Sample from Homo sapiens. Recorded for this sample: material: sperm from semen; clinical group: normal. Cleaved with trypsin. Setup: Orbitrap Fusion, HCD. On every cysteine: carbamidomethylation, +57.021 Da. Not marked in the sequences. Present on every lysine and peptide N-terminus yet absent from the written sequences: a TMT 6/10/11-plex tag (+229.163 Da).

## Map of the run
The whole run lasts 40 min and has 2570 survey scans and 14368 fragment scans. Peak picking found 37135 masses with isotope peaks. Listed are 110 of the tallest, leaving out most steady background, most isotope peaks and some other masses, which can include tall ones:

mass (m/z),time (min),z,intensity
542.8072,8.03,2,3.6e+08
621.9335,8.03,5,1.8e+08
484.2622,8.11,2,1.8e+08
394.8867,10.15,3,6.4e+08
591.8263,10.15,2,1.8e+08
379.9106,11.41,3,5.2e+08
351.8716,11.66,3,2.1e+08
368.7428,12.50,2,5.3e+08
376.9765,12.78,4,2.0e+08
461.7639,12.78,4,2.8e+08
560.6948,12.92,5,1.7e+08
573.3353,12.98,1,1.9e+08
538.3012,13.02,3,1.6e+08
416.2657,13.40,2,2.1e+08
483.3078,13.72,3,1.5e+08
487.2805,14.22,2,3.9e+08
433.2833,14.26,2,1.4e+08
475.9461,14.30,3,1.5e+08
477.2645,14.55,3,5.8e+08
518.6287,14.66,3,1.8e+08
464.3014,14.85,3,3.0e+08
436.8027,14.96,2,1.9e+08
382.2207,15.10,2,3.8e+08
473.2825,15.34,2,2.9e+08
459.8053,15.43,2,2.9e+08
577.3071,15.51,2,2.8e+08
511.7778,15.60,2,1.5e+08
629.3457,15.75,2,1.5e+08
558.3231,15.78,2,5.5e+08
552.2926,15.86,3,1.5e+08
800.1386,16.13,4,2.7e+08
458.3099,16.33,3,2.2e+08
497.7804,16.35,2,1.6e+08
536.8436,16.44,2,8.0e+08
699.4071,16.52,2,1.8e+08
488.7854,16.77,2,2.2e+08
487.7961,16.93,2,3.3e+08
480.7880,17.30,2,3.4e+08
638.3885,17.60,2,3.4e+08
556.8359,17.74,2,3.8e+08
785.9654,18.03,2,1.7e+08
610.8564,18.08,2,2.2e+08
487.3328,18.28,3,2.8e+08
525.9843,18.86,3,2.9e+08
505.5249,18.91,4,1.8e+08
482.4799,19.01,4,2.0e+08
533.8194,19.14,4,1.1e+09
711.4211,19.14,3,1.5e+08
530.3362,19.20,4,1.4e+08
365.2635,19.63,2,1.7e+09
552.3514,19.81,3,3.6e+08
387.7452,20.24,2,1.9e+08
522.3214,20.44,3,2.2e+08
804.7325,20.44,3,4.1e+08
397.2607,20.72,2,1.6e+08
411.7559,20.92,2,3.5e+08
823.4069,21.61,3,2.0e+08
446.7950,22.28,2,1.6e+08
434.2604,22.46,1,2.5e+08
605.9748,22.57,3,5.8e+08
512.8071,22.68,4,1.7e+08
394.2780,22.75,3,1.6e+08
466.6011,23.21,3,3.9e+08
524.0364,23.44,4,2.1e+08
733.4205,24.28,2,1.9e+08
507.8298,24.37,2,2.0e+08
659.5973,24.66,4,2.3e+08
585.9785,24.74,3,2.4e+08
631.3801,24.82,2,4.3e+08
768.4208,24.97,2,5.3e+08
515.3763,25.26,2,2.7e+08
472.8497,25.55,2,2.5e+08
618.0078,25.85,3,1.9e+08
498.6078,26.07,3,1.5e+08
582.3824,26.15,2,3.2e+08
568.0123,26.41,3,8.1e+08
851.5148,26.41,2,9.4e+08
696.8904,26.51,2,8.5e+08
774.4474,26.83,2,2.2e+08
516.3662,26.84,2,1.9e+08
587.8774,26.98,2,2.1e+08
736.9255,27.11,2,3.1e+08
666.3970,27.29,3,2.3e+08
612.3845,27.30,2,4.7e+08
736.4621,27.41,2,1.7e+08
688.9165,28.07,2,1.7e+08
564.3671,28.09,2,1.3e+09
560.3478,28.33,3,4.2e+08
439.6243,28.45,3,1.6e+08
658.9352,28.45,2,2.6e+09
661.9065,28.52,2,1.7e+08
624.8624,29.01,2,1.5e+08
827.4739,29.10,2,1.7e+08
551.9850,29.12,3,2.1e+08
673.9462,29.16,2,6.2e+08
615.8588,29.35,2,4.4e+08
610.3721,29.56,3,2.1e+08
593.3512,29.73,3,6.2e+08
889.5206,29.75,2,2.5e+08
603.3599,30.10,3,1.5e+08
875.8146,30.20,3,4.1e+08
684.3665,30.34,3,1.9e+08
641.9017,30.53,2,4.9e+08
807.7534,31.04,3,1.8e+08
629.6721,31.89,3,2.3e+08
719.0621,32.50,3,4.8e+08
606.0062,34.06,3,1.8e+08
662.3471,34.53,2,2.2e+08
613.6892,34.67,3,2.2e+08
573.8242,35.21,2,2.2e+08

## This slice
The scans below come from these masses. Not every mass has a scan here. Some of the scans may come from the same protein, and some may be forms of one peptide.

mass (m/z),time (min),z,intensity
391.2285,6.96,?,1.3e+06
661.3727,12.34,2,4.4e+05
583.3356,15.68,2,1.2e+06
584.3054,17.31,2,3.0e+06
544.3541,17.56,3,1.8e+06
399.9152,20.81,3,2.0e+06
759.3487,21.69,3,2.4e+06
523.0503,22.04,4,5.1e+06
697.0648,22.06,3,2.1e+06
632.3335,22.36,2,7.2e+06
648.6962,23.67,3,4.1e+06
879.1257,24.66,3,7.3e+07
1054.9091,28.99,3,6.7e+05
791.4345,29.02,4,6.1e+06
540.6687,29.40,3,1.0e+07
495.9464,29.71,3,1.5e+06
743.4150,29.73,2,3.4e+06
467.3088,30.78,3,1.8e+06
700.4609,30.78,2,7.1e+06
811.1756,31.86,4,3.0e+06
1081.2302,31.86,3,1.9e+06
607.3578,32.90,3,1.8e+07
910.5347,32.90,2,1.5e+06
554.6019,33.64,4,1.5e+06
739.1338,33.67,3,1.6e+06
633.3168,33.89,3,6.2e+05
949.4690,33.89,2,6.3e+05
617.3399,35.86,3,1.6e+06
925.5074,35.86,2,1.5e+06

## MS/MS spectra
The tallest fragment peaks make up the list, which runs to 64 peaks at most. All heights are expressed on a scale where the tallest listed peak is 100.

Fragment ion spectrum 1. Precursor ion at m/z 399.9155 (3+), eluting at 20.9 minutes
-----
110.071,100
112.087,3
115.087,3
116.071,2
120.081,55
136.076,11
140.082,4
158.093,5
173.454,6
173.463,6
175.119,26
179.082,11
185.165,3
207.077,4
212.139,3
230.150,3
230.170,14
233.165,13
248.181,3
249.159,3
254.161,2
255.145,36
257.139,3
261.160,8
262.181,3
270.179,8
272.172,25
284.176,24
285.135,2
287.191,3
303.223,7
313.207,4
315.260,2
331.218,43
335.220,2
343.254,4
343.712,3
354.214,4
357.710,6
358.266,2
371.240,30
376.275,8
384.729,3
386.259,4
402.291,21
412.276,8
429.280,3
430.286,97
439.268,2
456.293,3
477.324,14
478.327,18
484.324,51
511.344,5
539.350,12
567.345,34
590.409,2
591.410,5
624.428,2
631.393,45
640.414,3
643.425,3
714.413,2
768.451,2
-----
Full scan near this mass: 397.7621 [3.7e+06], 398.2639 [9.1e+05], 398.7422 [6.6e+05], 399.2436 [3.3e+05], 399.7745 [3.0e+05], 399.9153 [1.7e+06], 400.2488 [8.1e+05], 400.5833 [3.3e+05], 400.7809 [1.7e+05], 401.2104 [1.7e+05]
Best hit: TVHFIVPR
Confidence: 99%
Other candidates: none
Protein: Phosphatidylinositol-3,5-bisphosphate 3-phosphatase MTMR6 (MTMR6, Q9Y217)
Peak identities: 110.071 -> imm(H), 112.087 -> imm(R-NH3), 120.081 -> imm(F), 158.093 -> y1-NH3, 175.119 -> y1, 230.170 -> intact tag, 233.165 -> internal-FI-CO, 254.161 -> y2-H2O, 255.145 -> y2-NH3, 257.139 -> internal-HF-CO, 261.160 -> internal-FI, 272.172 -> y2, 284.176 -> b3++, 285.135 -> internal-HF, 303.223 -> a1, 331.218 -> b1, 354.214 -> y3-NH3, 357.710 -> b4++, 371.240 -> y3, 384.729 -> y6++, 402.291 -> a2, 412.276 -> b2-H2O, 430.286 -> b2, 484.324 -> y4, 539.350 -> a3, 567.345 -> b3, 631.393 -> y5, 714.413 -> b4, 768.451 -> y6

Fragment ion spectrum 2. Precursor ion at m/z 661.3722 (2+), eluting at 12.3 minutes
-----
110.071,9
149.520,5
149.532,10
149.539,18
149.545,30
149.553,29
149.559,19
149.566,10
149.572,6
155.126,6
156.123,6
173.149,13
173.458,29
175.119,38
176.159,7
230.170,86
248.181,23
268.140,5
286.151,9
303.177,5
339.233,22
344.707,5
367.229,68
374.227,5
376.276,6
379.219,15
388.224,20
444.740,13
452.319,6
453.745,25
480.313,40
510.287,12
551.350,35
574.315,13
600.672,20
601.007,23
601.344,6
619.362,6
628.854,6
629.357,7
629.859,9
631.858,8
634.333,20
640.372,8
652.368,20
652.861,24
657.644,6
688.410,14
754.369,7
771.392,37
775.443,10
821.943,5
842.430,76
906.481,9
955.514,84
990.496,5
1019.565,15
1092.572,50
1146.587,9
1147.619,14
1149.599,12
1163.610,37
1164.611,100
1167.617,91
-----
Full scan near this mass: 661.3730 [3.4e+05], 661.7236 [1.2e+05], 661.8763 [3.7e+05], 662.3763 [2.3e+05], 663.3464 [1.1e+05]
Best hit: HLAHSMLQR
Confidence: 99%
Other candidates: none
Protein: Uncharacterized protein C10orf62 (C10orf62, Q5T681)
Peak identities: 110.071 -> imm(H), 175.119 -> y1, 230.170 -> intact tag, 286.151 -> y2-NH3, 303.177 -> y2, 339.233 -> a1, 344.707 -> b4++, 367.229 -> b1, 379.219 -> b5-H2O++, 388.224 -> b5++, 444.740 -> b6-H2O++, 452.319 -> a2, 453.745 -> b6++, 480.313 -> b2, 510.287 -> b7++, 551.350 -> b3, 574.315 -> b8++, 634.333 -> y5, 652.368 -> prec-H2O++, 652.861 -> prec-NH3++, 688.410 -> b4, 754.369 -> y6-NH3, 771.392 -> y6, 775.443 -> b5, 842.430 -> y7, 906.481 -> b6, 955.514 -> y8, 1019.565 -> b7, 1147.619 -> b8

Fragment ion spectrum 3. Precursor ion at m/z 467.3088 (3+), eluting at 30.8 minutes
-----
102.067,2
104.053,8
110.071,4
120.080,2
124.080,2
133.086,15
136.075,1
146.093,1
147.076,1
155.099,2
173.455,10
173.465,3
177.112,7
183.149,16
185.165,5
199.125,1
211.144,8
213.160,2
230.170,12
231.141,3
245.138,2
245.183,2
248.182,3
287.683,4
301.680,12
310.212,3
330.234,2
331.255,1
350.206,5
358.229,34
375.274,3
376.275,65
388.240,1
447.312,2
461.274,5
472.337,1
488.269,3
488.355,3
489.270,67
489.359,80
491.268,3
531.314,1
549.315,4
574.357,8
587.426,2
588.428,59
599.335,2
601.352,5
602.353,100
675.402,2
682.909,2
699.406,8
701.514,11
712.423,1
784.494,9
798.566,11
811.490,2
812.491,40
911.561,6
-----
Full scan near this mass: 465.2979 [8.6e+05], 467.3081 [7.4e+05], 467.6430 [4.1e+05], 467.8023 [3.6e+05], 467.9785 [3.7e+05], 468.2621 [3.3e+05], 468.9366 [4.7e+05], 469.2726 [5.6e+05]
Best hit: QMLPIVLK
Confidence: 99%
Other candidates: none
Protein: Serine/threonine-protein phosphatase 2A 65 kDa regulatory subunit A beta isoform (PPP2R1B, P30154)
Peak identities: 104.053 -> imm(M), 183.149 -> internal-LP-CO, 185.165 -> internal-IV-CO, 211.144 -> internal-LP, 213.160 -> internal-IV, 230.170 -> intact tag, 245.183 -> y2++, 310.212 -> internal-PIV, 330.234 -> a1, 358.229 -> b1, 376.275 -> y1, 461.274 -> a2, 472.337 -> y2-NH3, 489.270 -> b2, 489.359 -> y2, 574.357 -> a3, 588.428 -> y3, 602.353 -> b3, 699.406 -> b4, 701.514 -> y4, 784.494 -> a5, 798.566 -> y5, 812.491 -> b5, 911.561 -> b6

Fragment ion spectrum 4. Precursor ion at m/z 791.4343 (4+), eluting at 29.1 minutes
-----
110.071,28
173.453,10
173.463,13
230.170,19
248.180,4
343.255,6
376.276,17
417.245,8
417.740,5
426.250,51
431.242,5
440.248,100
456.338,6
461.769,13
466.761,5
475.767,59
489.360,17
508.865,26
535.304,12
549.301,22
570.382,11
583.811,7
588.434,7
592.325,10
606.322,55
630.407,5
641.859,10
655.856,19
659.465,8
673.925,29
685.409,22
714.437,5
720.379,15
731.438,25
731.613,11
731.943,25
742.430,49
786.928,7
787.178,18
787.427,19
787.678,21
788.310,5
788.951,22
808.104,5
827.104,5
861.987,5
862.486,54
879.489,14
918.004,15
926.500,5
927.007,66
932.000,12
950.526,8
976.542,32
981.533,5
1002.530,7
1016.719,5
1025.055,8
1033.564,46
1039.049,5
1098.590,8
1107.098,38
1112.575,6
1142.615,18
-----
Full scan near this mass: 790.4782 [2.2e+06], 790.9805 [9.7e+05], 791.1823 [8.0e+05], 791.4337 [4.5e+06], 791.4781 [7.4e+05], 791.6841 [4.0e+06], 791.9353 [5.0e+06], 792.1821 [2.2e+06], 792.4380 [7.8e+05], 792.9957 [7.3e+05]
Best hit: ILNN(+0.98)GHAFNVEFDDSQDKAVLK
Confidence: 98%
Other candidates: none
Protein: Carbonic anhydrase 2 (CA2, P00918)
Peak identities: 110.071 -> imm(H), 230.170 -> intact tag, 343.255 -> b1, 376.276 -> y1, 431.242 -> b6-H2O++, 440.248 -> b6++, 456.338 -> b2, 466.761 -> b7-H2O++, 475.767 -> b7++, 489.360 -> y2, 508.865 -> y5++, 549.301 -> b8++, 570.382 -> b3, 588.434 -> y3, 606.322 -> b9++, 630.407 -> y7++, 655.856 -> b10++, 659.465 -> y4, 673.925 -> y8++, 685.409 -> b4, 714.437 -> a5, 720.379 -> b11++, 731.438 -> y9++, 731.943 -> y9++ isotope, 742.430 -> b5, 786.928 -> prec-H2O++++, 787.178 -> prec-NH3++++, 787.427 -> prec-NH3++++ isotope, 787.678 -> prec-NH3++++ 2nd isotope, 788.951 -> y10++, 862.486 -> y11++, 879.489 -> b6, 918.004 -> y12-H2O++, 927.007 -> y12++, 950.526 -> b7, 976.542 -> y13++, 1016.719 -> y5, 1025.055 -> y14-NH3++, 1033.564 -> y14++, 1098.590 -> y15-NH3++, 1107.098 -> y15++, 1142.615 -> y16++

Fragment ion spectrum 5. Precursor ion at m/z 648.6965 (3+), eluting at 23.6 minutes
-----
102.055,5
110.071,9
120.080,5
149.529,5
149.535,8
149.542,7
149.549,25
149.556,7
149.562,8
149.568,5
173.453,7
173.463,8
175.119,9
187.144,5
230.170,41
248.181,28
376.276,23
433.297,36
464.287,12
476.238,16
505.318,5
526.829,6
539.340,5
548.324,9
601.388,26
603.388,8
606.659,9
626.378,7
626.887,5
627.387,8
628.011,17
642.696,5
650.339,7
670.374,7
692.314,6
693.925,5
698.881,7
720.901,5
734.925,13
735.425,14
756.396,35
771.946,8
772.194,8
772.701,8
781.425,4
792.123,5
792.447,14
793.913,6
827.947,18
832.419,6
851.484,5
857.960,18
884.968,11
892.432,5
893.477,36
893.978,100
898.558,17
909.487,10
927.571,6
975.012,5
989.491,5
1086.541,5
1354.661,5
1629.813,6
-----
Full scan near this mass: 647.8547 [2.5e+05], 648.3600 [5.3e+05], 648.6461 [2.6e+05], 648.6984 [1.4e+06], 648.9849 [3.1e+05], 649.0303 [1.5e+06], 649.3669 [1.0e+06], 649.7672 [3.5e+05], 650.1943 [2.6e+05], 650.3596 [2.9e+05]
Best hit: MDSESLFKDGK
Confidence: 99%
Other candidates: none
Protein: Mannose-1-phosphate guanylyltransferase regulatory subunit alpha (GMPPA, Q96IJ6)
Peak identities: 102.055 -> imm(E), 120.080 -> imm(F), 230.170 -> intact tag, 376.276 -> y1, 433.297 -> y2, 476.238 -> b2, 526.829 -> y5++, 548.324 -> y3, 626.887 -> y7++, 642.696 -> prec-H2O+++, 692.314 -> b4, 698.881 -> b8++, 734.925 -> y9++, 735.425 -> y9++ isotope, 756.396 -> b9++, 892.432 -> b6

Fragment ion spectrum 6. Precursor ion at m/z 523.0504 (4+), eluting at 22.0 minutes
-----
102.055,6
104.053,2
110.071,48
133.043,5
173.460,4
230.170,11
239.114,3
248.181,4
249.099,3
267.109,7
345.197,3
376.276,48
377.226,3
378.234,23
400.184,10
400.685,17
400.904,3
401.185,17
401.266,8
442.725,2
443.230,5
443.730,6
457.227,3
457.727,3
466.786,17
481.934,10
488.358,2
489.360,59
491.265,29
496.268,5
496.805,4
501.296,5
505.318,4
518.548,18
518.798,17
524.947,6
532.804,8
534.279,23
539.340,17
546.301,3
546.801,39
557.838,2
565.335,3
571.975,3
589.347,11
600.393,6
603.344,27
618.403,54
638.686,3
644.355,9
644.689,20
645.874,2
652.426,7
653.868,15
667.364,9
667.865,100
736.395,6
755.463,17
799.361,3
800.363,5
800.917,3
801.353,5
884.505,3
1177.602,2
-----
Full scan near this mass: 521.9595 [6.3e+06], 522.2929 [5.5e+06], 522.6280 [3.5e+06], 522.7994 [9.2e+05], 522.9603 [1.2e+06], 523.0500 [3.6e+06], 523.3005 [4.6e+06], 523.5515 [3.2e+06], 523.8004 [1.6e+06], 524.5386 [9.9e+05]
Best hit: DKVMCIEHEIK
Confidence: 99%
Other candidates: none
Protein: Signal transducer and activator of transcription 1-alpha/beta (STAT1, P42224)
Peak identities: 102.055 -> imm(E), 104.053 -> imm(M), 110.071 -> imm(H), 133.043 -> imm(C(cam)), 230.170 -> intact tag, 239.114 -> internal-EH-CO, 249.099 -> internal-EH-H2O, 267.109 -> internal-EH, 345.197 -> b1, 376.276 -> y1, 378.234 -> y4++, 401.266 -> b3++, 466.786 -> b4++, 489.360 -> y2, 491.265 -> b8+++, 518.548 -> prec-H2O++++, 518.798 -> prec-NH3++++, 534.279 -> b9+++, 546.801 -> b5++, 571.975 -> b10+++, 600.393 -> y3-H2O, 603.344 -> b6++, 618.403 -> y3, 667.865 -> b7++, 736.395 -> b8++, 755.463 -> y4, 800.917 -> b9++, 884.505 -> y5

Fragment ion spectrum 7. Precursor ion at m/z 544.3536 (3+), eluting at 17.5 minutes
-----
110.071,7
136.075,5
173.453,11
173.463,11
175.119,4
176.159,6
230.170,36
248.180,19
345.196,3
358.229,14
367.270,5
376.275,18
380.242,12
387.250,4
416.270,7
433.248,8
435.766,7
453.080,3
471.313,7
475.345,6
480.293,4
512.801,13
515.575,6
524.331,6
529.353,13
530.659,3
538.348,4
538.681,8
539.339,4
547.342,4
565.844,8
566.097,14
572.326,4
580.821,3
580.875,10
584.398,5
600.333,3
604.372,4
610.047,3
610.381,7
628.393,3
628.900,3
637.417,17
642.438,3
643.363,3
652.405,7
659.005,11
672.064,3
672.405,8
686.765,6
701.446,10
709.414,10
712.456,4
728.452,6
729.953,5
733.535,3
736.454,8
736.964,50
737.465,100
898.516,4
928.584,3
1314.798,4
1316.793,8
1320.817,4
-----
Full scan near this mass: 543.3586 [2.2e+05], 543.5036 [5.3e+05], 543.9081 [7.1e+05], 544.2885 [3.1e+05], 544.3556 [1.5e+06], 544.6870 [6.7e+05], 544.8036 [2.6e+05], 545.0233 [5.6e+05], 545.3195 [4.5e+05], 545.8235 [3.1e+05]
Best hit: QILQGEKK
Confidence: 99%
Other candidates: none
Protein: Signal transducer and activator of transcription 6 (STAT6, P42226)
Peak identities: 230.170 -> intact tag, 358.229 -> b1, 367.270 -> y2++, 376.275 -> y1, 471.313 -> b2, 524.331 -> y5++, 538.348 -> prec-H2O+++, 538.681 -> prec-NH3+++, 580.875 -> y6++, 584.398 -> b3, 628.393 -> b7++, 628.900 -> y7-NH3++, 637.417 -> y7++, 712.456 -> b4, 733.535 -> y2, 898.516 -> b6

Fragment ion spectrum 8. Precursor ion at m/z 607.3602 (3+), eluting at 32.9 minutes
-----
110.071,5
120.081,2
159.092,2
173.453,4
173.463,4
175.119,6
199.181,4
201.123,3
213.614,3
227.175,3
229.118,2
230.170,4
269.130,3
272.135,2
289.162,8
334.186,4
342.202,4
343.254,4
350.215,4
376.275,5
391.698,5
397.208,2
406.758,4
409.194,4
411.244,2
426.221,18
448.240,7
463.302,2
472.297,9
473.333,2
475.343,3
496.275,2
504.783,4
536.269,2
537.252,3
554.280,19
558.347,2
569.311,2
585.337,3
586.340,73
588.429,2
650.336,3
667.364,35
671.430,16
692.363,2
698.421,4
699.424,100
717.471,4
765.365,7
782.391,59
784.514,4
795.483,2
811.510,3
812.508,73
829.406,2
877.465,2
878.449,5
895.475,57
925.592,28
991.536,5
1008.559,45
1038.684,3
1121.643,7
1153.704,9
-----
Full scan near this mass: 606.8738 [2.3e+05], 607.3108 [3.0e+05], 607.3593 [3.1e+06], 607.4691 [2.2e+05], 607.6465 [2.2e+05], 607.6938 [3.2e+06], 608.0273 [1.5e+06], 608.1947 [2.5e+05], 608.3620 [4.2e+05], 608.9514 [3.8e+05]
Best hit: LENLLLLDLQHNR
Confidence: 99%
Other candidates: none
Protein: Prolargin (PRELP, P51888)
Peak identities: 110.071 -> imm(H), 175.119 -> y1, 199.181 -> internal-LL-CO, 201.123 -> internal-LD-CO, 213.614 -> y3++, 227.175 -> internal-LL, 229.118 -> internal-LD, 230.170 -> intact tag, 269.130 -> y4-NH3++, 272.135 -> y2-NH3, 289.162 -> y2, 334.186 -> y5++, 342.202 -> internal-LLD, 343.254 -> b1, 391.698 -> y6++, 409.194 -> y3-NH3, 426.221 -> y3, 448.240 -> y7++, 472.297 -> b2, 504.783 -> y8++, 536.269 -> y4-H2O, 537.252 -> y4-NH3, 554.280 -> y4, 558.347 -> a3, 569.311 -> b3-NH3, 586.340 -> b3, 650.336 -> y5-NH3, 667.364 -> y5, 671.430 -> a4, 699.424 -> b4, 765.365 -> y6-NH3, 782.391 -> y6, 784.514 -> a5, 795.483 -> b5-NH3, 812.508 -> b5, 877.465 -> y7-H2O, 878.449 -> y7-NH3, 895.475 -> y7, 925.592 -> b6, 991.536 -> y8-NH3, 1008.559 -> y8, 1038.684 -> b7, 1121.643 -> y9, 1153.704 -> b8

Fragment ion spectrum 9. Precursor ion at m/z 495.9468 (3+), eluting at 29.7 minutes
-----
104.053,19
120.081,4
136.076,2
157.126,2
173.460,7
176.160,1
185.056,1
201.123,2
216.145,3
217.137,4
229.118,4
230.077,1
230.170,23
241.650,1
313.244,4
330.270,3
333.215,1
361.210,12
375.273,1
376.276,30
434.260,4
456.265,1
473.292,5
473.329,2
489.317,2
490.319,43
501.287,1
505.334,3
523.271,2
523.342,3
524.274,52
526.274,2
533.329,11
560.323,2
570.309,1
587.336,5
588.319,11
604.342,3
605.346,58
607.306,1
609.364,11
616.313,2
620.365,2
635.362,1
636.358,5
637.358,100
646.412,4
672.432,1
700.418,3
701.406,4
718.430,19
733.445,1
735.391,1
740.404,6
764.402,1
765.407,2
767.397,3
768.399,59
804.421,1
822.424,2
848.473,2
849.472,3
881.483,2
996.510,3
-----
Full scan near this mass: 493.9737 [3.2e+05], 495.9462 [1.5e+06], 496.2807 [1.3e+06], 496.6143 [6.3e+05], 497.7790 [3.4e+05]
Best hit: MYLMLDNK
Confidence: 99%
Other candidates: none
Protein: Signal transducer and activator of transcription 1-alpha/beta (STAT1, P42224)
Peak identities: 104.053 -> imm(M), 136.076 -> imm(Y), 201.123 -> internal-LD-CO, 229.118 -> internal-LD, 230.077 -> internal-DN, 230.170 -> intact tag, 333.215 -> a1, 361.210 -> b1, 376.276 -> y1, 473.292 -> y2-NH3, 490.319 -> y2, 524.274 -> b2, 587.336 -> y3-H2O, 588.319 -> y3-NH3, 605.346 -> y3, 609.364 -> a3, 637.358 -> b3, 700.418 -> y4-H2O, 701.406 -> y4-NH3, 718.430 -> y4, 740.404 -> a4, 768.399 -> b4, 849.472 -> y5, 881.483 -> b5, 996.510 -> b6

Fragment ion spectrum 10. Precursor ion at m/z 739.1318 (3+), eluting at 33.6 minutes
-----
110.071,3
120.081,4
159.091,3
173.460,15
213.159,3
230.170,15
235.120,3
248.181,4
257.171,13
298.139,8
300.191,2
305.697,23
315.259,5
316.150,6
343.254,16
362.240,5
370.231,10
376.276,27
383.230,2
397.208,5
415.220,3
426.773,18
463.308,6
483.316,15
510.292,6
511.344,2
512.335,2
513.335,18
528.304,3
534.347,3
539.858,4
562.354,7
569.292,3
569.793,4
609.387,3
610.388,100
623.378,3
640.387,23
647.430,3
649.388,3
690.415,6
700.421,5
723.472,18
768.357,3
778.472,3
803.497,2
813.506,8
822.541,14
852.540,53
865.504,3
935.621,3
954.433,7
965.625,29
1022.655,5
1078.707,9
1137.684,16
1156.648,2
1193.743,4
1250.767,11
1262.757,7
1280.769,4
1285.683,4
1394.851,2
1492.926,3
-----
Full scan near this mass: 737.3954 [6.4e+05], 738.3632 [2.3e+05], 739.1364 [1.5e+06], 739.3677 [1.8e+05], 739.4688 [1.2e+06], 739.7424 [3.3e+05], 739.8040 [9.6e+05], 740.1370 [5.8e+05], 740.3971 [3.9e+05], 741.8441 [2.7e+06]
Best hit: IPAEVLILN(+0.98)SIVLPHK
Confidence: 99%
Other candidates: none
Protein: Mannose-1-phosphate guanylyltransferase regulatory subunit alpha (GMPPA, Q96IJ6)
Peak identities: 110.071 -> imm(H), 213.159 -> internal-VL, 230.170 -> intact tag, 235.120 -> internal-PH, 257.171 -> y2++, 298.139 -> internal-PAE, 300.191 -> internal-SIV, 305.697 -> y3++, 315.259 -> a1, 316.150 -> internal-LN(+0.98)S, 343.254 -> b1, 362.240 -> y4++, 376.276 -> y1, 397.208 -> internal-PAEV, 415.220 -> internal-N(+0.98)SIV, 510.292 -> internal-PAEVL, 511.344 -> b3, 513.335 -> y2, 610.388 -> y3, 623.378 -> internal-PAEVLI, 640.387 -> b4, 723.472 -> y4, 822.541 -> y5, 852.540 -> b6, 935.621 -> y6, 965.625 -> b7, 1022.655 -> y7, 1078.707 -> b8, 1137.684 -> y8, 1193.743 -> b9, 1250.767 -> y9, 1262.757 -> b10-H2O, 1280.769 -> b10, 1492.926 -> b12

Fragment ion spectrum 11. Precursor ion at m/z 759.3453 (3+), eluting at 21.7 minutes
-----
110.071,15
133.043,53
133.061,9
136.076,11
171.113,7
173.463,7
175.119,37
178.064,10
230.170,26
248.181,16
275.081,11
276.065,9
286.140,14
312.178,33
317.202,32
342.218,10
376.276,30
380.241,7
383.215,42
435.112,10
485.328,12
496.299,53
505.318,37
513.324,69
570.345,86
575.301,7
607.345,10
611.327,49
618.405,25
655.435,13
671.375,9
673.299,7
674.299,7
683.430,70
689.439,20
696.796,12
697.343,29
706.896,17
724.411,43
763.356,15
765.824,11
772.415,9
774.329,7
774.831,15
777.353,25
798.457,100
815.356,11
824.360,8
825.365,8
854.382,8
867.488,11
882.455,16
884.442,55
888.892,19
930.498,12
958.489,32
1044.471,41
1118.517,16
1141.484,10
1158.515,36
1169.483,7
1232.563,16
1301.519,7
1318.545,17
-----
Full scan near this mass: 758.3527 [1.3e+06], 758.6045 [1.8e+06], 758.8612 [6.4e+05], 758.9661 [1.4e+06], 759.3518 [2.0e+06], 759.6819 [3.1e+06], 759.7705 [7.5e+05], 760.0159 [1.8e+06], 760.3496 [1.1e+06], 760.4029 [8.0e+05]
Best hit: SPVGLDCCNCCLDLAHR
Confidence: 99%
Other candidates: none
Protein: Isoform 2 of TSC22 domain family protein 3 (TSC22D3, Q99576-3)
Peak identities: 110.071 -> imm(H), 133.043 -> imm(C(cam)), 171.113 -> internal-GL, 175.119 -> y1, 230.170 -> intact tag, 275.081 -> internal-CN, 276.065 -> internal-DC, 286.140 -> internal-GLD, 312.178 -> y2, 317.202 -> b1, 383.215 -> y3, 435.112 -> internal-CCN, 485.328 -> a3, 496.299 -> y4, 513.324 -> b3, 570.345 -> b4, 611.327 -> y5, 655.435 -> a5, 683.430 -> b5, 724.411 -> y6, 798.457 -> b6, 884.442 -> y7, 930.498 -> a7, 958.489 -> b7, 1044.471 -> y8, 1118.517 -> b8, 1141.484 -> y9-NH3, 1158.515 -> y9, 1232.563 -> b9, 1301.519 -> y10-NH3, 1318.545 -> y10

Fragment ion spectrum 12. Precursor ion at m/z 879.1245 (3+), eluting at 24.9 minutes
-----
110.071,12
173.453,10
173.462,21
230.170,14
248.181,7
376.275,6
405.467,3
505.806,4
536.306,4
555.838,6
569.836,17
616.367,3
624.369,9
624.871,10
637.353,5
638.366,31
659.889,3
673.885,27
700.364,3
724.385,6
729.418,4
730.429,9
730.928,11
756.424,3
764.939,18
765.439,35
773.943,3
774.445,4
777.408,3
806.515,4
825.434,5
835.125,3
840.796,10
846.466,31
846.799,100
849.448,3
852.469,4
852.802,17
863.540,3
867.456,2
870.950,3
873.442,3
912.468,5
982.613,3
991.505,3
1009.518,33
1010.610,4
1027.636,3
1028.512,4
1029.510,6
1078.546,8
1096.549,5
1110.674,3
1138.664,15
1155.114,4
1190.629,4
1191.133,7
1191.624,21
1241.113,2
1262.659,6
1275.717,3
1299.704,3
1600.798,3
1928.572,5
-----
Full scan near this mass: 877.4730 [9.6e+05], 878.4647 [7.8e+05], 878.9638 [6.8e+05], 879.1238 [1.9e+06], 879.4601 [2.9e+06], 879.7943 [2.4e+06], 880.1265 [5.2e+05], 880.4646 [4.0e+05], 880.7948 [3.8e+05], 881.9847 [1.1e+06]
Best hit: not identified

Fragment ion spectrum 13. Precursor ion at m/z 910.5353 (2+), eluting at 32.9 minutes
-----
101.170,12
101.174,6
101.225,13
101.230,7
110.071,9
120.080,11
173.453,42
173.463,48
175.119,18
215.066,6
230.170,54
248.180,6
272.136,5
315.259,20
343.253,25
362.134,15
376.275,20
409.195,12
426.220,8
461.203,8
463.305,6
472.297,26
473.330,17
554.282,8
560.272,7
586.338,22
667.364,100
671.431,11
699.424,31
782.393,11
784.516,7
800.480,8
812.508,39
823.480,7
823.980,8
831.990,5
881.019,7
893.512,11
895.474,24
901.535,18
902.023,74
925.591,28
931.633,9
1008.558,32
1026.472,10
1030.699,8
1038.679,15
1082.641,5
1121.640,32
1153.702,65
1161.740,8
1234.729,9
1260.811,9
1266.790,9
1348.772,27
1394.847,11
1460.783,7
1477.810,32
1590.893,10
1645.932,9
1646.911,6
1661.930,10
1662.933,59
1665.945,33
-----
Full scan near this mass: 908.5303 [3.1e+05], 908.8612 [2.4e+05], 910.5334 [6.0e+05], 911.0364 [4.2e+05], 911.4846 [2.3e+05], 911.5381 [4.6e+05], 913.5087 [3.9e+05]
The same neutral mass as scan 8, at another charge and at about the same time. Shared peaks include that scan's y1, y3, y4, y5, y6, y7, y8 and y9.
Best hit: LENLLLLDLQHNR
Confidence: 99%
Other candidates: none
Protein: Prolargin (PRELP, P51888)
Peak identities: 110.071 -> imm(H), 175.119 -> y1, 230.170 -> intact tag, 272.136 -> y2-NH3, 315.259 -> a1, 343.253 -> b1, 409.195 -> y3-NH3, 426.220 -> y3, 472.297 -> b2, 554.282 -> y4, 586.338 -> b3, 667.364 -> y5, 671.431 -> a4, 699.424 -> b4, 782.393 -> y6, 784.516 -> a5, 812.508 -> b5, 823.480 -> b12++, 823.980 -> b12++ isotope, 895.474 -> y7, 901.535 -> prec-H2O++, 902.023 -> prec-NH3++, 925.591 -> b6, 1008.558 -> y8, 1038.679 -> b7, 1121.640 -> y9, 1153.702 -> b8, 1234.729 -> y10, 1266.790 -> b9, 1348.772 -> y11, 1394.847 -> b10, 1460.783 -> y12-NH3, 1477.810 -> y12, 1645.932 -> b12

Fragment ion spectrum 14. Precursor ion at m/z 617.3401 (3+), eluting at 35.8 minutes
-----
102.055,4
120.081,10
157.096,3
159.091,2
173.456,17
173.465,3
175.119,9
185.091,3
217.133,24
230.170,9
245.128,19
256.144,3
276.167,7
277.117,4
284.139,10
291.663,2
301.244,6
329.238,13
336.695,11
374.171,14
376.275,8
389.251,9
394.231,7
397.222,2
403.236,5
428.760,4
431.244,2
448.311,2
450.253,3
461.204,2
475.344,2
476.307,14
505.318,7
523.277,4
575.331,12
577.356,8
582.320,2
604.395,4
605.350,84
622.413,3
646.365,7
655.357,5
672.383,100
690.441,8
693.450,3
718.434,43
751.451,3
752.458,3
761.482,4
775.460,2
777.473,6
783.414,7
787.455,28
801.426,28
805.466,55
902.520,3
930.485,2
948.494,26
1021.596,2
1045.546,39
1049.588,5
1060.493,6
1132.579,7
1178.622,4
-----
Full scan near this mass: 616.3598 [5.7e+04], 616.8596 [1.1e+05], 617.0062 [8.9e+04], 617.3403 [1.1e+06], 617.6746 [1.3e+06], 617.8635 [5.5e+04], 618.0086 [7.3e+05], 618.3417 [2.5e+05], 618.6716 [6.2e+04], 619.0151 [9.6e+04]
Best hit: VFEISPFEPWITR
Confidence: 99%
Other candidates: none
Protein: NADH dehydrogenase [ubiquinone] 1 alpha subcomplex subunit 9, mitochondrial (NDUFA9, Q16795)
Peak identities: 102.055 -> imm(E), 120.081 -> imm(F), 157.096 -> internal-SP-CO, 159.091 -> imm(W), 175.119 -> y1, 185.091 -> internal-SP, 217.133 -> internal-PF-CO, 230.170 -> intact tag, 245.128 -> internal-PF, 256.144 -> internal-PW-CO, 276.167 -> y2, 277.117 -> internal-FE, 284.139 -> internal-PW, 301.244 -> a1, 329.238 -> b1, 336.695 -> y5++, 374.171 -> internal-PFE, 389.251 -> y3, 397.222 -> internal-PWI, 448.311 -> a2, 461.204 -> internal-SPFE, 476.307 -> b2, 523.277 -> y8++, 575.331 -> y4, 577.356 -> a3, 605.350 -> b3, 655.357 -> y5-NH3, 672.383 -> y5, 690.441 -> a4, 718.434 -> b4, 777.473 -> a5, 783.414 -> y6-H2O, 787.455 -> b5-H2O, 801.426 -> y6, 805.466 -> b5, 902.520 -> b6, 930.485 -> y7-H2O, 948.494 -> y7, 1021.596 -> a7, 1045.546 -> y8, 1049.588 -> b7, 1132.579 -> y9, 1178.622 -> b8

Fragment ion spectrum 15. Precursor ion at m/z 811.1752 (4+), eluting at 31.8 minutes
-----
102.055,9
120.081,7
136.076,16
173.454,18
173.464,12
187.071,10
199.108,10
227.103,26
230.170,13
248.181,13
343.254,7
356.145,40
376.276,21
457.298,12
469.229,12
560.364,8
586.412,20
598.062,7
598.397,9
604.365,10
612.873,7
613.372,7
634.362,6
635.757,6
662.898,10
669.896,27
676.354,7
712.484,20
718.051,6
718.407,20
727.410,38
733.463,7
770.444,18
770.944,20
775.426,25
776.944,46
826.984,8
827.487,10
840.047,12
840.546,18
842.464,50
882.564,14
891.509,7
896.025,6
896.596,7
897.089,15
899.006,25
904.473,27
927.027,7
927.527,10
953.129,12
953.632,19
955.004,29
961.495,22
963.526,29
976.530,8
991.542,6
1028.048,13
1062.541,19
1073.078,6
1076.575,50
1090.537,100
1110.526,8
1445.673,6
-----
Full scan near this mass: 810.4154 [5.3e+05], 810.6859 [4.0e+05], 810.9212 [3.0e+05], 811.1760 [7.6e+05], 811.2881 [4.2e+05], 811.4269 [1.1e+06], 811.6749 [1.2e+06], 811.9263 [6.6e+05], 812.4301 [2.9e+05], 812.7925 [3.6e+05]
Best hit: LNFNGEGEPEELMVDNWRPAQPLK
Confidence: 99%
Other candidates: none
Protein: Carbonic anhydrase 2 (CA2, P00918)
Peak identities: 102.055 -> imm(E), 120.081 -> imm(F), 187.071 -> internal-GE, 199.108 -> internal-EP-CO, 227.103 -> internal-EP, 230.170 -> intact tag, 343.254 -> b1, 356.145 -> internal-EPE, 376.276 -> y1, 457.298 -> b2, 469.229 -> internal-PEEL, 586.412 -> y3, 604.365 -> b3, 612.873 -> y8++, 613.372 -> y8++ isotope, 669.896 -> y9++, 718.051 -> y16+++, 718.407 -> b4, 727.410 -> y10++, 775.426 -> b5, 776.944 -> y11++, 842.464 -> y12++, 882.564 -> y6, 899.006 -> y13++, 904.473 -> b6, 961.495 -> b7, 963.526 -> y14++, 1028.048 -> y15++, 1062.541 -> a8, 1076.575 -> y16++, 1090.537 -> b8, 1445.673 -> b11

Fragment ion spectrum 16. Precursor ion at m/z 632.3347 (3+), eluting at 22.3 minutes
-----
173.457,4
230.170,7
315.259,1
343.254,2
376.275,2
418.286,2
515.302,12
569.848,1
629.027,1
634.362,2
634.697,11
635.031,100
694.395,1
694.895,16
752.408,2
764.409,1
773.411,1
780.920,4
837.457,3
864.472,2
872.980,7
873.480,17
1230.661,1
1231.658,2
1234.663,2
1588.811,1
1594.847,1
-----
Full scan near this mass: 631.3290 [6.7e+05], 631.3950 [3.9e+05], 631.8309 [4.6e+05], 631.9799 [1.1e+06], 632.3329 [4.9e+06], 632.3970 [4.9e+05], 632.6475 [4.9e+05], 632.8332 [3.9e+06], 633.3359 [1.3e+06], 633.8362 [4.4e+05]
Best hit: unidentified

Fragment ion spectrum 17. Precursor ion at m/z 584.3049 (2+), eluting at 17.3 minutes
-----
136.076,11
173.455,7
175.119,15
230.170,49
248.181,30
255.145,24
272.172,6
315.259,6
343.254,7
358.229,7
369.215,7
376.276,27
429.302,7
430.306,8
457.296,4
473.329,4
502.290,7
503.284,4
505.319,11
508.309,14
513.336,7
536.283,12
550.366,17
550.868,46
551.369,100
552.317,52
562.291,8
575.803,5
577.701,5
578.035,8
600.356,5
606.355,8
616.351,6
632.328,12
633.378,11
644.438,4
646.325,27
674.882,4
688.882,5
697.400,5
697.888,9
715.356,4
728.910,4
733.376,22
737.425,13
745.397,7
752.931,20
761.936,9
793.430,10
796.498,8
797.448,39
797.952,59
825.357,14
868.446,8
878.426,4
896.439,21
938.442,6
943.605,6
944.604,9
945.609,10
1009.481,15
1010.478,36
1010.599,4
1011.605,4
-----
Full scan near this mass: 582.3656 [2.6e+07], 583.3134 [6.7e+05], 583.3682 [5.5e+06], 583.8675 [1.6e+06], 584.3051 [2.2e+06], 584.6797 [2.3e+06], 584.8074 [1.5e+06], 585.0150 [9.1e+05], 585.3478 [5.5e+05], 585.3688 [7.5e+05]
Best hit: ICETYPR
Confidence: 99%
Other candidates: none
Protein: Phosphatidylinositol-3,5-bisphosphate 3-phosphatase MTMR6 (MTMR6, Q9Y217)
Peak identities: 136.076 -> imm(Y), 175.119 -> y1, 230.170 -> intact tag, 255.145 -> y2-NH3, 272.172 -> y2, 315.259 -> a1, 343.254 -> b1, 503.284 -> b2, 536.283 -> y4, 632.328 -> b3, 733.376 -> b4, 825.357 -> y6, 868.446 -> a5, 878.426 -> b5-H2O, 896.439 -> b5

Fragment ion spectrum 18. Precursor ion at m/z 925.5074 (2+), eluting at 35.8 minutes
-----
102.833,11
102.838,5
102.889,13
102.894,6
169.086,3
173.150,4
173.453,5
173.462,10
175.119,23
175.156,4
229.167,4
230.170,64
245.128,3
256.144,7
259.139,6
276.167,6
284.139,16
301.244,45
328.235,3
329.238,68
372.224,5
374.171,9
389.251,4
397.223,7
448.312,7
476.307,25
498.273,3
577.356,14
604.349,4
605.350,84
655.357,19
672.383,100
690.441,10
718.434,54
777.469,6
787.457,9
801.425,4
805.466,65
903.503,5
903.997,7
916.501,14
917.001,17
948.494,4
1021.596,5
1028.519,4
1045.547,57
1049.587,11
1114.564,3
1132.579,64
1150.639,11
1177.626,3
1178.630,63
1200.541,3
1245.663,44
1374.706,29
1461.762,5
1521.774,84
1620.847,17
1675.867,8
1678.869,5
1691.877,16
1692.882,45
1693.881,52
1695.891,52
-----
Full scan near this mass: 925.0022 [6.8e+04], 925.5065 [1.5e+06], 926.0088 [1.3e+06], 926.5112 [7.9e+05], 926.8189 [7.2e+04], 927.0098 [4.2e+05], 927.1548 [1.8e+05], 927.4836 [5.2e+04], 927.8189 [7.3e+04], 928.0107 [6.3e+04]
The same neutral mass as scan 14, in a different charge state and at about the same time. The peaks in common include scan 14's y1, y2, y3, y5, y6, y7, y8 and y9.
Best hit: VFEISPFEPWITR
Confidence: 99%
Other candidates: none
Protein: NADH dehydrogenase [ubiquinone] 1 alpha subcomplex subunit 9, mitochondrial (NDUFA9, Q16795)
Peak identities: 175.119 -> y1, 230.170 -> intact tag, 245.128 -> internal-PF, 256.144 -> internal-PW-CO, 259.139 -> y2-NH3, 276.167 -> y2, 284.139 -> internal-PW, 301.244 -> a1, 329.238 -> b1, 372.224 -> y3-NH3, 374.171 -> internal-PFE, 389.251 -> y3, 397.223 -> internal-PWI, 448.312 -> a2, 476.307 -> b2, 498.273 -> internal-PWIT, 577.356 -> a3, 605.350 -> b3, 655.357 -> y5-NH3, 672.383 -> y5, 690.441 -> a4, 718.434 -> b4, 777.469 -> a5, 787.457 -> b5-H2O, 801.425 -> y6, 805.466 -> b5, 916.501 -> prec-H2O++, 917.001 -> prec-NH3++, 948.494 -> y7, 1021.596 -> a7, 1028.519 -> y8-NH3, 1045.547 -> y8, 1049.587 -> b7, 1114.564 -> y9-H2O, 1132.579 -> y9, 1150.639 -> a8, 1178.630 -> b8, 1245.663 -> y10, 1374.706 -> y11, 1461.762 -> b10, 1521.774 -> y12

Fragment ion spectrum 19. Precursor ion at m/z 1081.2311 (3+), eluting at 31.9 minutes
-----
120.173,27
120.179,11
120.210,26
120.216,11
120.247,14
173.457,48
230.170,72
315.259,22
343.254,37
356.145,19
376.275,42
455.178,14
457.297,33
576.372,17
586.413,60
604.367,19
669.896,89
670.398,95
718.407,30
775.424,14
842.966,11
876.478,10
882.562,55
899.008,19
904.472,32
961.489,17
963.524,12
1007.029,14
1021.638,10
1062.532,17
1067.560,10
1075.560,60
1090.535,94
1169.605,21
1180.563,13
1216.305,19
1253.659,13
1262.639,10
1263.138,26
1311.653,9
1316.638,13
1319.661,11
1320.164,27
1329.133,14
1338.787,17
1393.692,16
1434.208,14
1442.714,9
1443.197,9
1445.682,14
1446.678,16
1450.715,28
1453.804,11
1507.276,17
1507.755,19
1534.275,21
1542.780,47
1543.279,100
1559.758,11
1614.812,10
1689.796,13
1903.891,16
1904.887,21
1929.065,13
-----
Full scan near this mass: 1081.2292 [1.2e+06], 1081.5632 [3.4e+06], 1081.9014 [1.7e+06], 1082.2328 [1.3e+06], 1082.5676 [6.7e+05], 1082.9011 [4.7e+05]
Same neutral mass as scan 15, in a different charge state and at about the same time. The peaks in common include scan 15's b8, b11, y1, y3, y6, y9++, y13++ and y14++.
Best hit: LNFNGEGEPEELMVDNWRPAQPLK
Confidence: 99%
Other candidates: none
Protein: Carbonic anhydrase 2 (CA2, P00918)
Peak identities: 230.170 -> intact tag, 315.259 -> a1, 343.254 -> b1, 356.145 -> internal-EPE, 376.275 -> y1, 457.297 -> b2, 576.372 -> a3, 586.413 -> y3, 604.367 -> b3, 669.896 -> y9++, 670.398 -> y9++ isotope, 718.407 -> b4, 775.424 -> b5, 876.478 -> a6, 882.562 -> y6, 899.008 -> y13++, 904.472 -> b6, 961.489 -> b7, 963.524 -> y14++, 1021.638 -> y7-NH3, 1067.560 -> y16-H2O++, 1075.560 -> prec-NH3+++, 1090.535 -> b8, 1169.605 -> y18++, 1180.563 -> b18++, 1262.639 -> y20++, 1263.138 -> y20++ isotope, 1316.638 -> b10, 1319.661 -> y21++, 1320.164 -> y21++ isotope, 1338.787 -> y9, 1445.682 -> b11, 1446.678 -> b11 isotope, 1453.804 -> y10, 1689.796 -> b13, 1903.891 -> b15, 1904.887 -> b15 isotope

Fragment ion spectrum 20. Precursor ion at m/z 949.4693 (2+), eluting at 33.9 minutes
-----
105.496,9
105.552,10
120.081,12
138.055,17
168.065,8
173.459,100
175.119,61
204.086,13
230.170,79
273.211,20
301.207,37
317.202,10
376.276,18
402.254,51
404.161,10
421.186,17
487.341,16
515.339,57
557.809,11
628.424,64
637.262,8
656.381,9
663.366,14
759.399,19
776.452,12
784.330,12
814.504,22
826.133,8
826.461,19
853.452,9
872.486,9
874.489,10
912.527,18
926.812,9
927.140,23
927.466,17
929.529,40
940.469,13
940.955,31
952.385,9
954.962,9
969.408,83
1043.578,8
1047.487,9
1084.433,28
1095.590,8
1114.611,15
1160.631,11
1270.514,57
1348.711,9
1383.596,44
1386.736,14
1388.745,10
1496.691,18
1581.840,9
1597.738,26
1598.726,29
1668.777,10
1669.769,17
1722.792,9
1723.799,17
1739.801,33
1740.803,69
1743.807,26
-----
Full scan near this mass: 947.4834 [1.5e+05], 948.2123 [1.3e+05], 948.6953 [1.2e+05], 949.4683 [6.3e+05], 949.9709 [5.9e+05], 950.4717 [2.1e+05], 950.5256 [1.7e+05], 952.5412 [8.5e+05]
Best hit: ATILWDNAFSEMDR
Confidence: 99%
Other candidates: none
Protein: Signal transducer and activator of transcription 6 (STAT6, P42226)
Peak identities: 120.081 -> imm(F), 175.119 -> y1, 230.170 -> intact tag, 273.211 -> a1, 301.207 -> b1, 402.254 -> b2, 404.161 -> y3-NH3, 421.186 -> y3, 487.341 -> a3, 515.339 -> b3, 628.424 -> b4, 637.262 -> y5, 784.330 -> y6, 814.504 -> b5, 929.529 -> b6, 940.469 -> prec-H2O++, 940.955 -> prec-NH3++, 952.385 -> y8-NH3, 969.408 -> y8, 1043.578 -> b7, 1084.433 -> y9, 1114.611 -> b8, 1270.514 -> y10, 1348.711 -> b10, 1383.596 -> y11, 1496.691 -> y12, 1597.738 -> y13

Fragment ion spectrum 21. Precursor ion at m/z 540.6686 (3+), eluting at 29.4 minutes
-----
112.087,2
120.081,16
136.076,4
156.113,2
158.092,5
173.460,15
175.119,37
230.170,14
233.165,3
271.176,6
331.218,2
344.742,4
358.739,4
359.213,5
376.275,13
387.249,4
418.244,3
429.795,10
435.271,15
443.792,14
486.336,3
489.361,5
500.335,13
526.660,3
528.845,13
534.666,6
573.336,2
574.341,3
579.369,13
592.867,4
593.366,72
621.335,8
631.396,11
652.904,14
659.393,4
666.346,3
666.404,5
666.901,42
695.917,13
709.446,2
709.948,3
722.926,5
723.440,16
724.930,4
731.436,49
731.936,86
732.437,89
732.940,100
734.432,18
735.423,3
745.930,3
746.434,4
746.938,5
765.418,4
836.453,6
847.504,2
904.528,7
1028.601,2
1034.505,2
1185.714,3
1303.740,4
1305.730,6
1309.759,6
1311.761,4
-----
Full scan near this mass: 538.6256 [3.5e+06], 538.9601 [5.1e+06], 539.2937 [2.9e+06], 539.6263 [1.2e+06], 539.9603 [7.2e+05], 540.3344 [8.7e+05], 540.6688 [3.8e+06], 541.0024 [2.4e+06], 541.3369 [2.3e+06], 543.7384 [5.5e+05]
Best hit: EKGLLGEFLR
Confidence: 99%
Other candidates: none
Protein: Gastricsin (PGC, P20142)
Peak identities: 112.087 -> imm(R-NH3), 120.081 -> imm(F), 158.092 -> y1-NH3, 175.119 -> y1, 230.170 -> intact tag, 271.176 -> y2-NH3, 331.218 -> a1, 358.739 -> b2++, 359.213 -> b1, 387.249 -> b3++, 418.244 -> y3-NH3, 435.271 -> y3, 443.792 -> b4++, 500.335 -> b5++, 528.845 -> b6++, 534.666 -> prec-H2O+++, 593.366 -> b7++, 621.335 -> y5, 631.396 -> y9++, 666.901 -> b8++, 723.440 -> b9++, 847.504 -> y7, 904.528 -> y8

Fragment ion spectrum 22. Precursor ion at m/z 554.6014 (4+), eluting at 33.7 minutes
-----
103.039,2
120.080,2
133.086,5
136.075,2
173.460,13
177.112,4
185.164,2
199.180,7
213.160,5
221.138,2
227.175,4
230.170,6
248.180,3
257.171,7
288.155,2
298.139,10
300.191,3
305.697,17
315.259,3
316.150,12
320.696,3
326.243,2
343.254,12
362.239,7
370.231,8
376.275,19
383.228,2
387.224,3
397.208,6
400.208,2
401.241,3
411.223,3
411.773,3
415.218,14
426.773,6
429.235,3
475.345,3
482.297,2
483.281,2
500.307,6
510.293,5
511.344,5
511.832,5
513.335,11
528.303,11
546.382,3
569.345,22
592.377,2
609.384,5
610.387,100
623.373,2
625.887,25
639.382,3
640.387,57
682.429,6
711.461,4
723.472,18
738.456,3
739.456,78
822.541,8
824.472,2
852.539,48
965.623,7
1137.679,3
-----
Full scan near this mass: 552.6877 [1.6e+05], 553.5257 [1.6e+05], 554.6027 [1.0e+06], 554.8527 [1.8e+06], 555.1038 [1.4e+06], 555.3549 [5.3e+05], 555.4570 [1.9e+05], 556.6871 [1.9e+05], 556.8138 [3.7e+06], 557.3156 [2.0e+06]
The same neutral mass as scan 10, at another charge and at about the same time. Recurring here: scan 10's y2, y2++, y3, y3++, y4, y4++, y5 and y8.
Best hit: IPAEVLILN(+0.98)SIVLPHK
Confidence: 99%
Other candidates: none
Protein: Mannose-1-phosphate guanylyltransferase regulatory subunit alpha (GMPPA, Q96IJ6)
Peak identities: 185.164 -> internal-VL-CO, 199.180 -> internal-LI-CO, 213.160 -> internal-VL, 227.175 -> internal-LI, 230.170 -> intact tag, 257.171 -> y2++, 298.139 -> internal-PAE, 300.191 -> internal-SIV, 305.697 -> y3++, 315.259 -> a1, 316.150 -> internal-LN(+0.98)S, 326.243 -> internal-VLI, 343.254 -> b1, 362.239 -> y4++, 376.275 -> y1, 397.208 -> internal-PAEV, 411.773 -> y5++, 415.218 -> internal-N(+0.98)SIV, 429.235 -> internal-ILN(+0.98)S, 510.293 -> internal-PAEVL, 511.344 -> b3, 511.832 -> y7++, 513.335 -> y2, 569.345 -> y8++, 592.377 -> y3-H2O, 610.387 -> y3, 623.373 -> internal-PAEVLI, 625.887 -> y9++, 640.387 -> b4, 682.429 -> y10++, 711.461 -> a5, 723.472 -> y4, 739.456 -> b5, 822.541 -> y5, 852.539 -> b6, 965.623 -> b7, 1137.679 -> y8

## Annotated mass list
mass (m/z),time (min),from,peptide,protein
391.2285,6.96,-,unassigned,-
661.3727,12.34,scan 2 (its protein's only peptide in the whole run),HLAHSMLQR,C10orf62 (rests on one peptide)
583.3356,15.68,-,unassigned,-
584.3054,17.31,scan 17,ICETYPR,MTMR6
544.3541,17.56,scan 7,QILQGEKK,STAT6
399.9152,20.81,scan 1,TVHFIVPR,MTMR6
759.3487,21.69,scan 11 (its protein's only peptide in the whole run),SPVGLDCCNCCLDLAHR,TSC22D3 (rests on one peptide)
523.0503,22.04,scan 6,DKVMCIEHEIK,STAT1
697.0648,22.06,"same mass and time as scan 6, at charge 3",DKVMCIEHEIK,STAT1
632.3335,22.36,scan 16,unassigned,-
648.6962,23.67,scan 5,MDSESLFKDGK,GMPPA
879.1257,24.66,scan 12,unassigned,-
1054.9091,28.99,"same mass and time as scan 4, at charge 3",ILNN(+0.98)GHAFNVEFDDSQDKAVLK,CA2
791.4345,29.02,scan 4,ILNN(+0.98)GHAFNVEFDDSQDKAVLK,CA2
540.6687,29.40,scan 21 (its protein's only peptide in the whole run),EKGLLGEFLR,PGC (rests on one peptide)
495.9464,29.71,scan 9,MYLMLDNK,STAT1
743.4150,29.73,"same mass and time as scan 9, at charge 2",MYLMLDNK,STAT1
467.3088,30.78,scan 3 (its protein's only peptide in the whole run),QMLPIVLK,PPP2R1B (rests on one peptide)
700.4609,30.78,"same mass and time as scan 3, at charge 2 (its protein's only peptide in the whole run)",QMLPIVLK,PPP2R1B (rests on one peptide)
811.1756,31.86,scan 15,LNFNGEGEPEELMVDNWRPAQPLK,CA2
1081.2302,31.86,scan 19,LNFNGEGEPEELMVDNWRPAQPLK,CA2
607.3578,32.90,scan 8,LENLLLLDLQHNR,PRELP
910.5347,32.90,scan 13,LENLLLLDLQHNR,PRELP
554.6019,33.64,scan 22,IPAEVLILN(+0.98)SIVLPHK,GMPPA
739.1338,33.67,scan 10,IPAEVLILN(+0.98)SIVLPHK,GMPPA
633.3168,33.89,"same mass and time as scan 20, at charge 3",ATILWDNAFSEMDR,STAT6
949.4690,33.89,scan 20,ATILWDNAFSEMDR,STAT6
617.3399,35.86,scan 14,VFEISPFEPWITR,NDUFA9
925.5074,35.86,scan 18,VFEISPFEPWITR,NDUFA9

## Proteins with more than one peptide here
- Scans 1 and 17: 2 peptides of Phosphatidylinositol-3,5-bisphosphate 3-phosphatase MTMR6 (MTMR6, Q9Y217). These scans cover residues 77-84 and 155-161 of its 621 residues.
- Scans 4, 15 and 19: 2 peptides of Carbonic anhydrase 2 (CA2, P00918). These scans cover residues 59-80 and 228-251 of its 260 residues.
- Scans 5, 10 and 22: 2 peptides of Mannose-1-phosphate guanylyltransferase regulatory subunit alpha (GMPPA, Q96IJ6). These scans cover residues 369-379 and 393-408 of its 420 residues.
- Scans 6 and 9: 2 peptides of Signal transducer and activator of transcription 1-alpha/beta (STAT1, P42224). These scans cover residues 151-161 and 202-209 of its 750 residues.
- Scans 7 and 20: 2 peptides of Signal transducer and activator of transcription 6 (STAT6, P42226). These scans cover residues 101-108 and 424-437 of its 847 residues.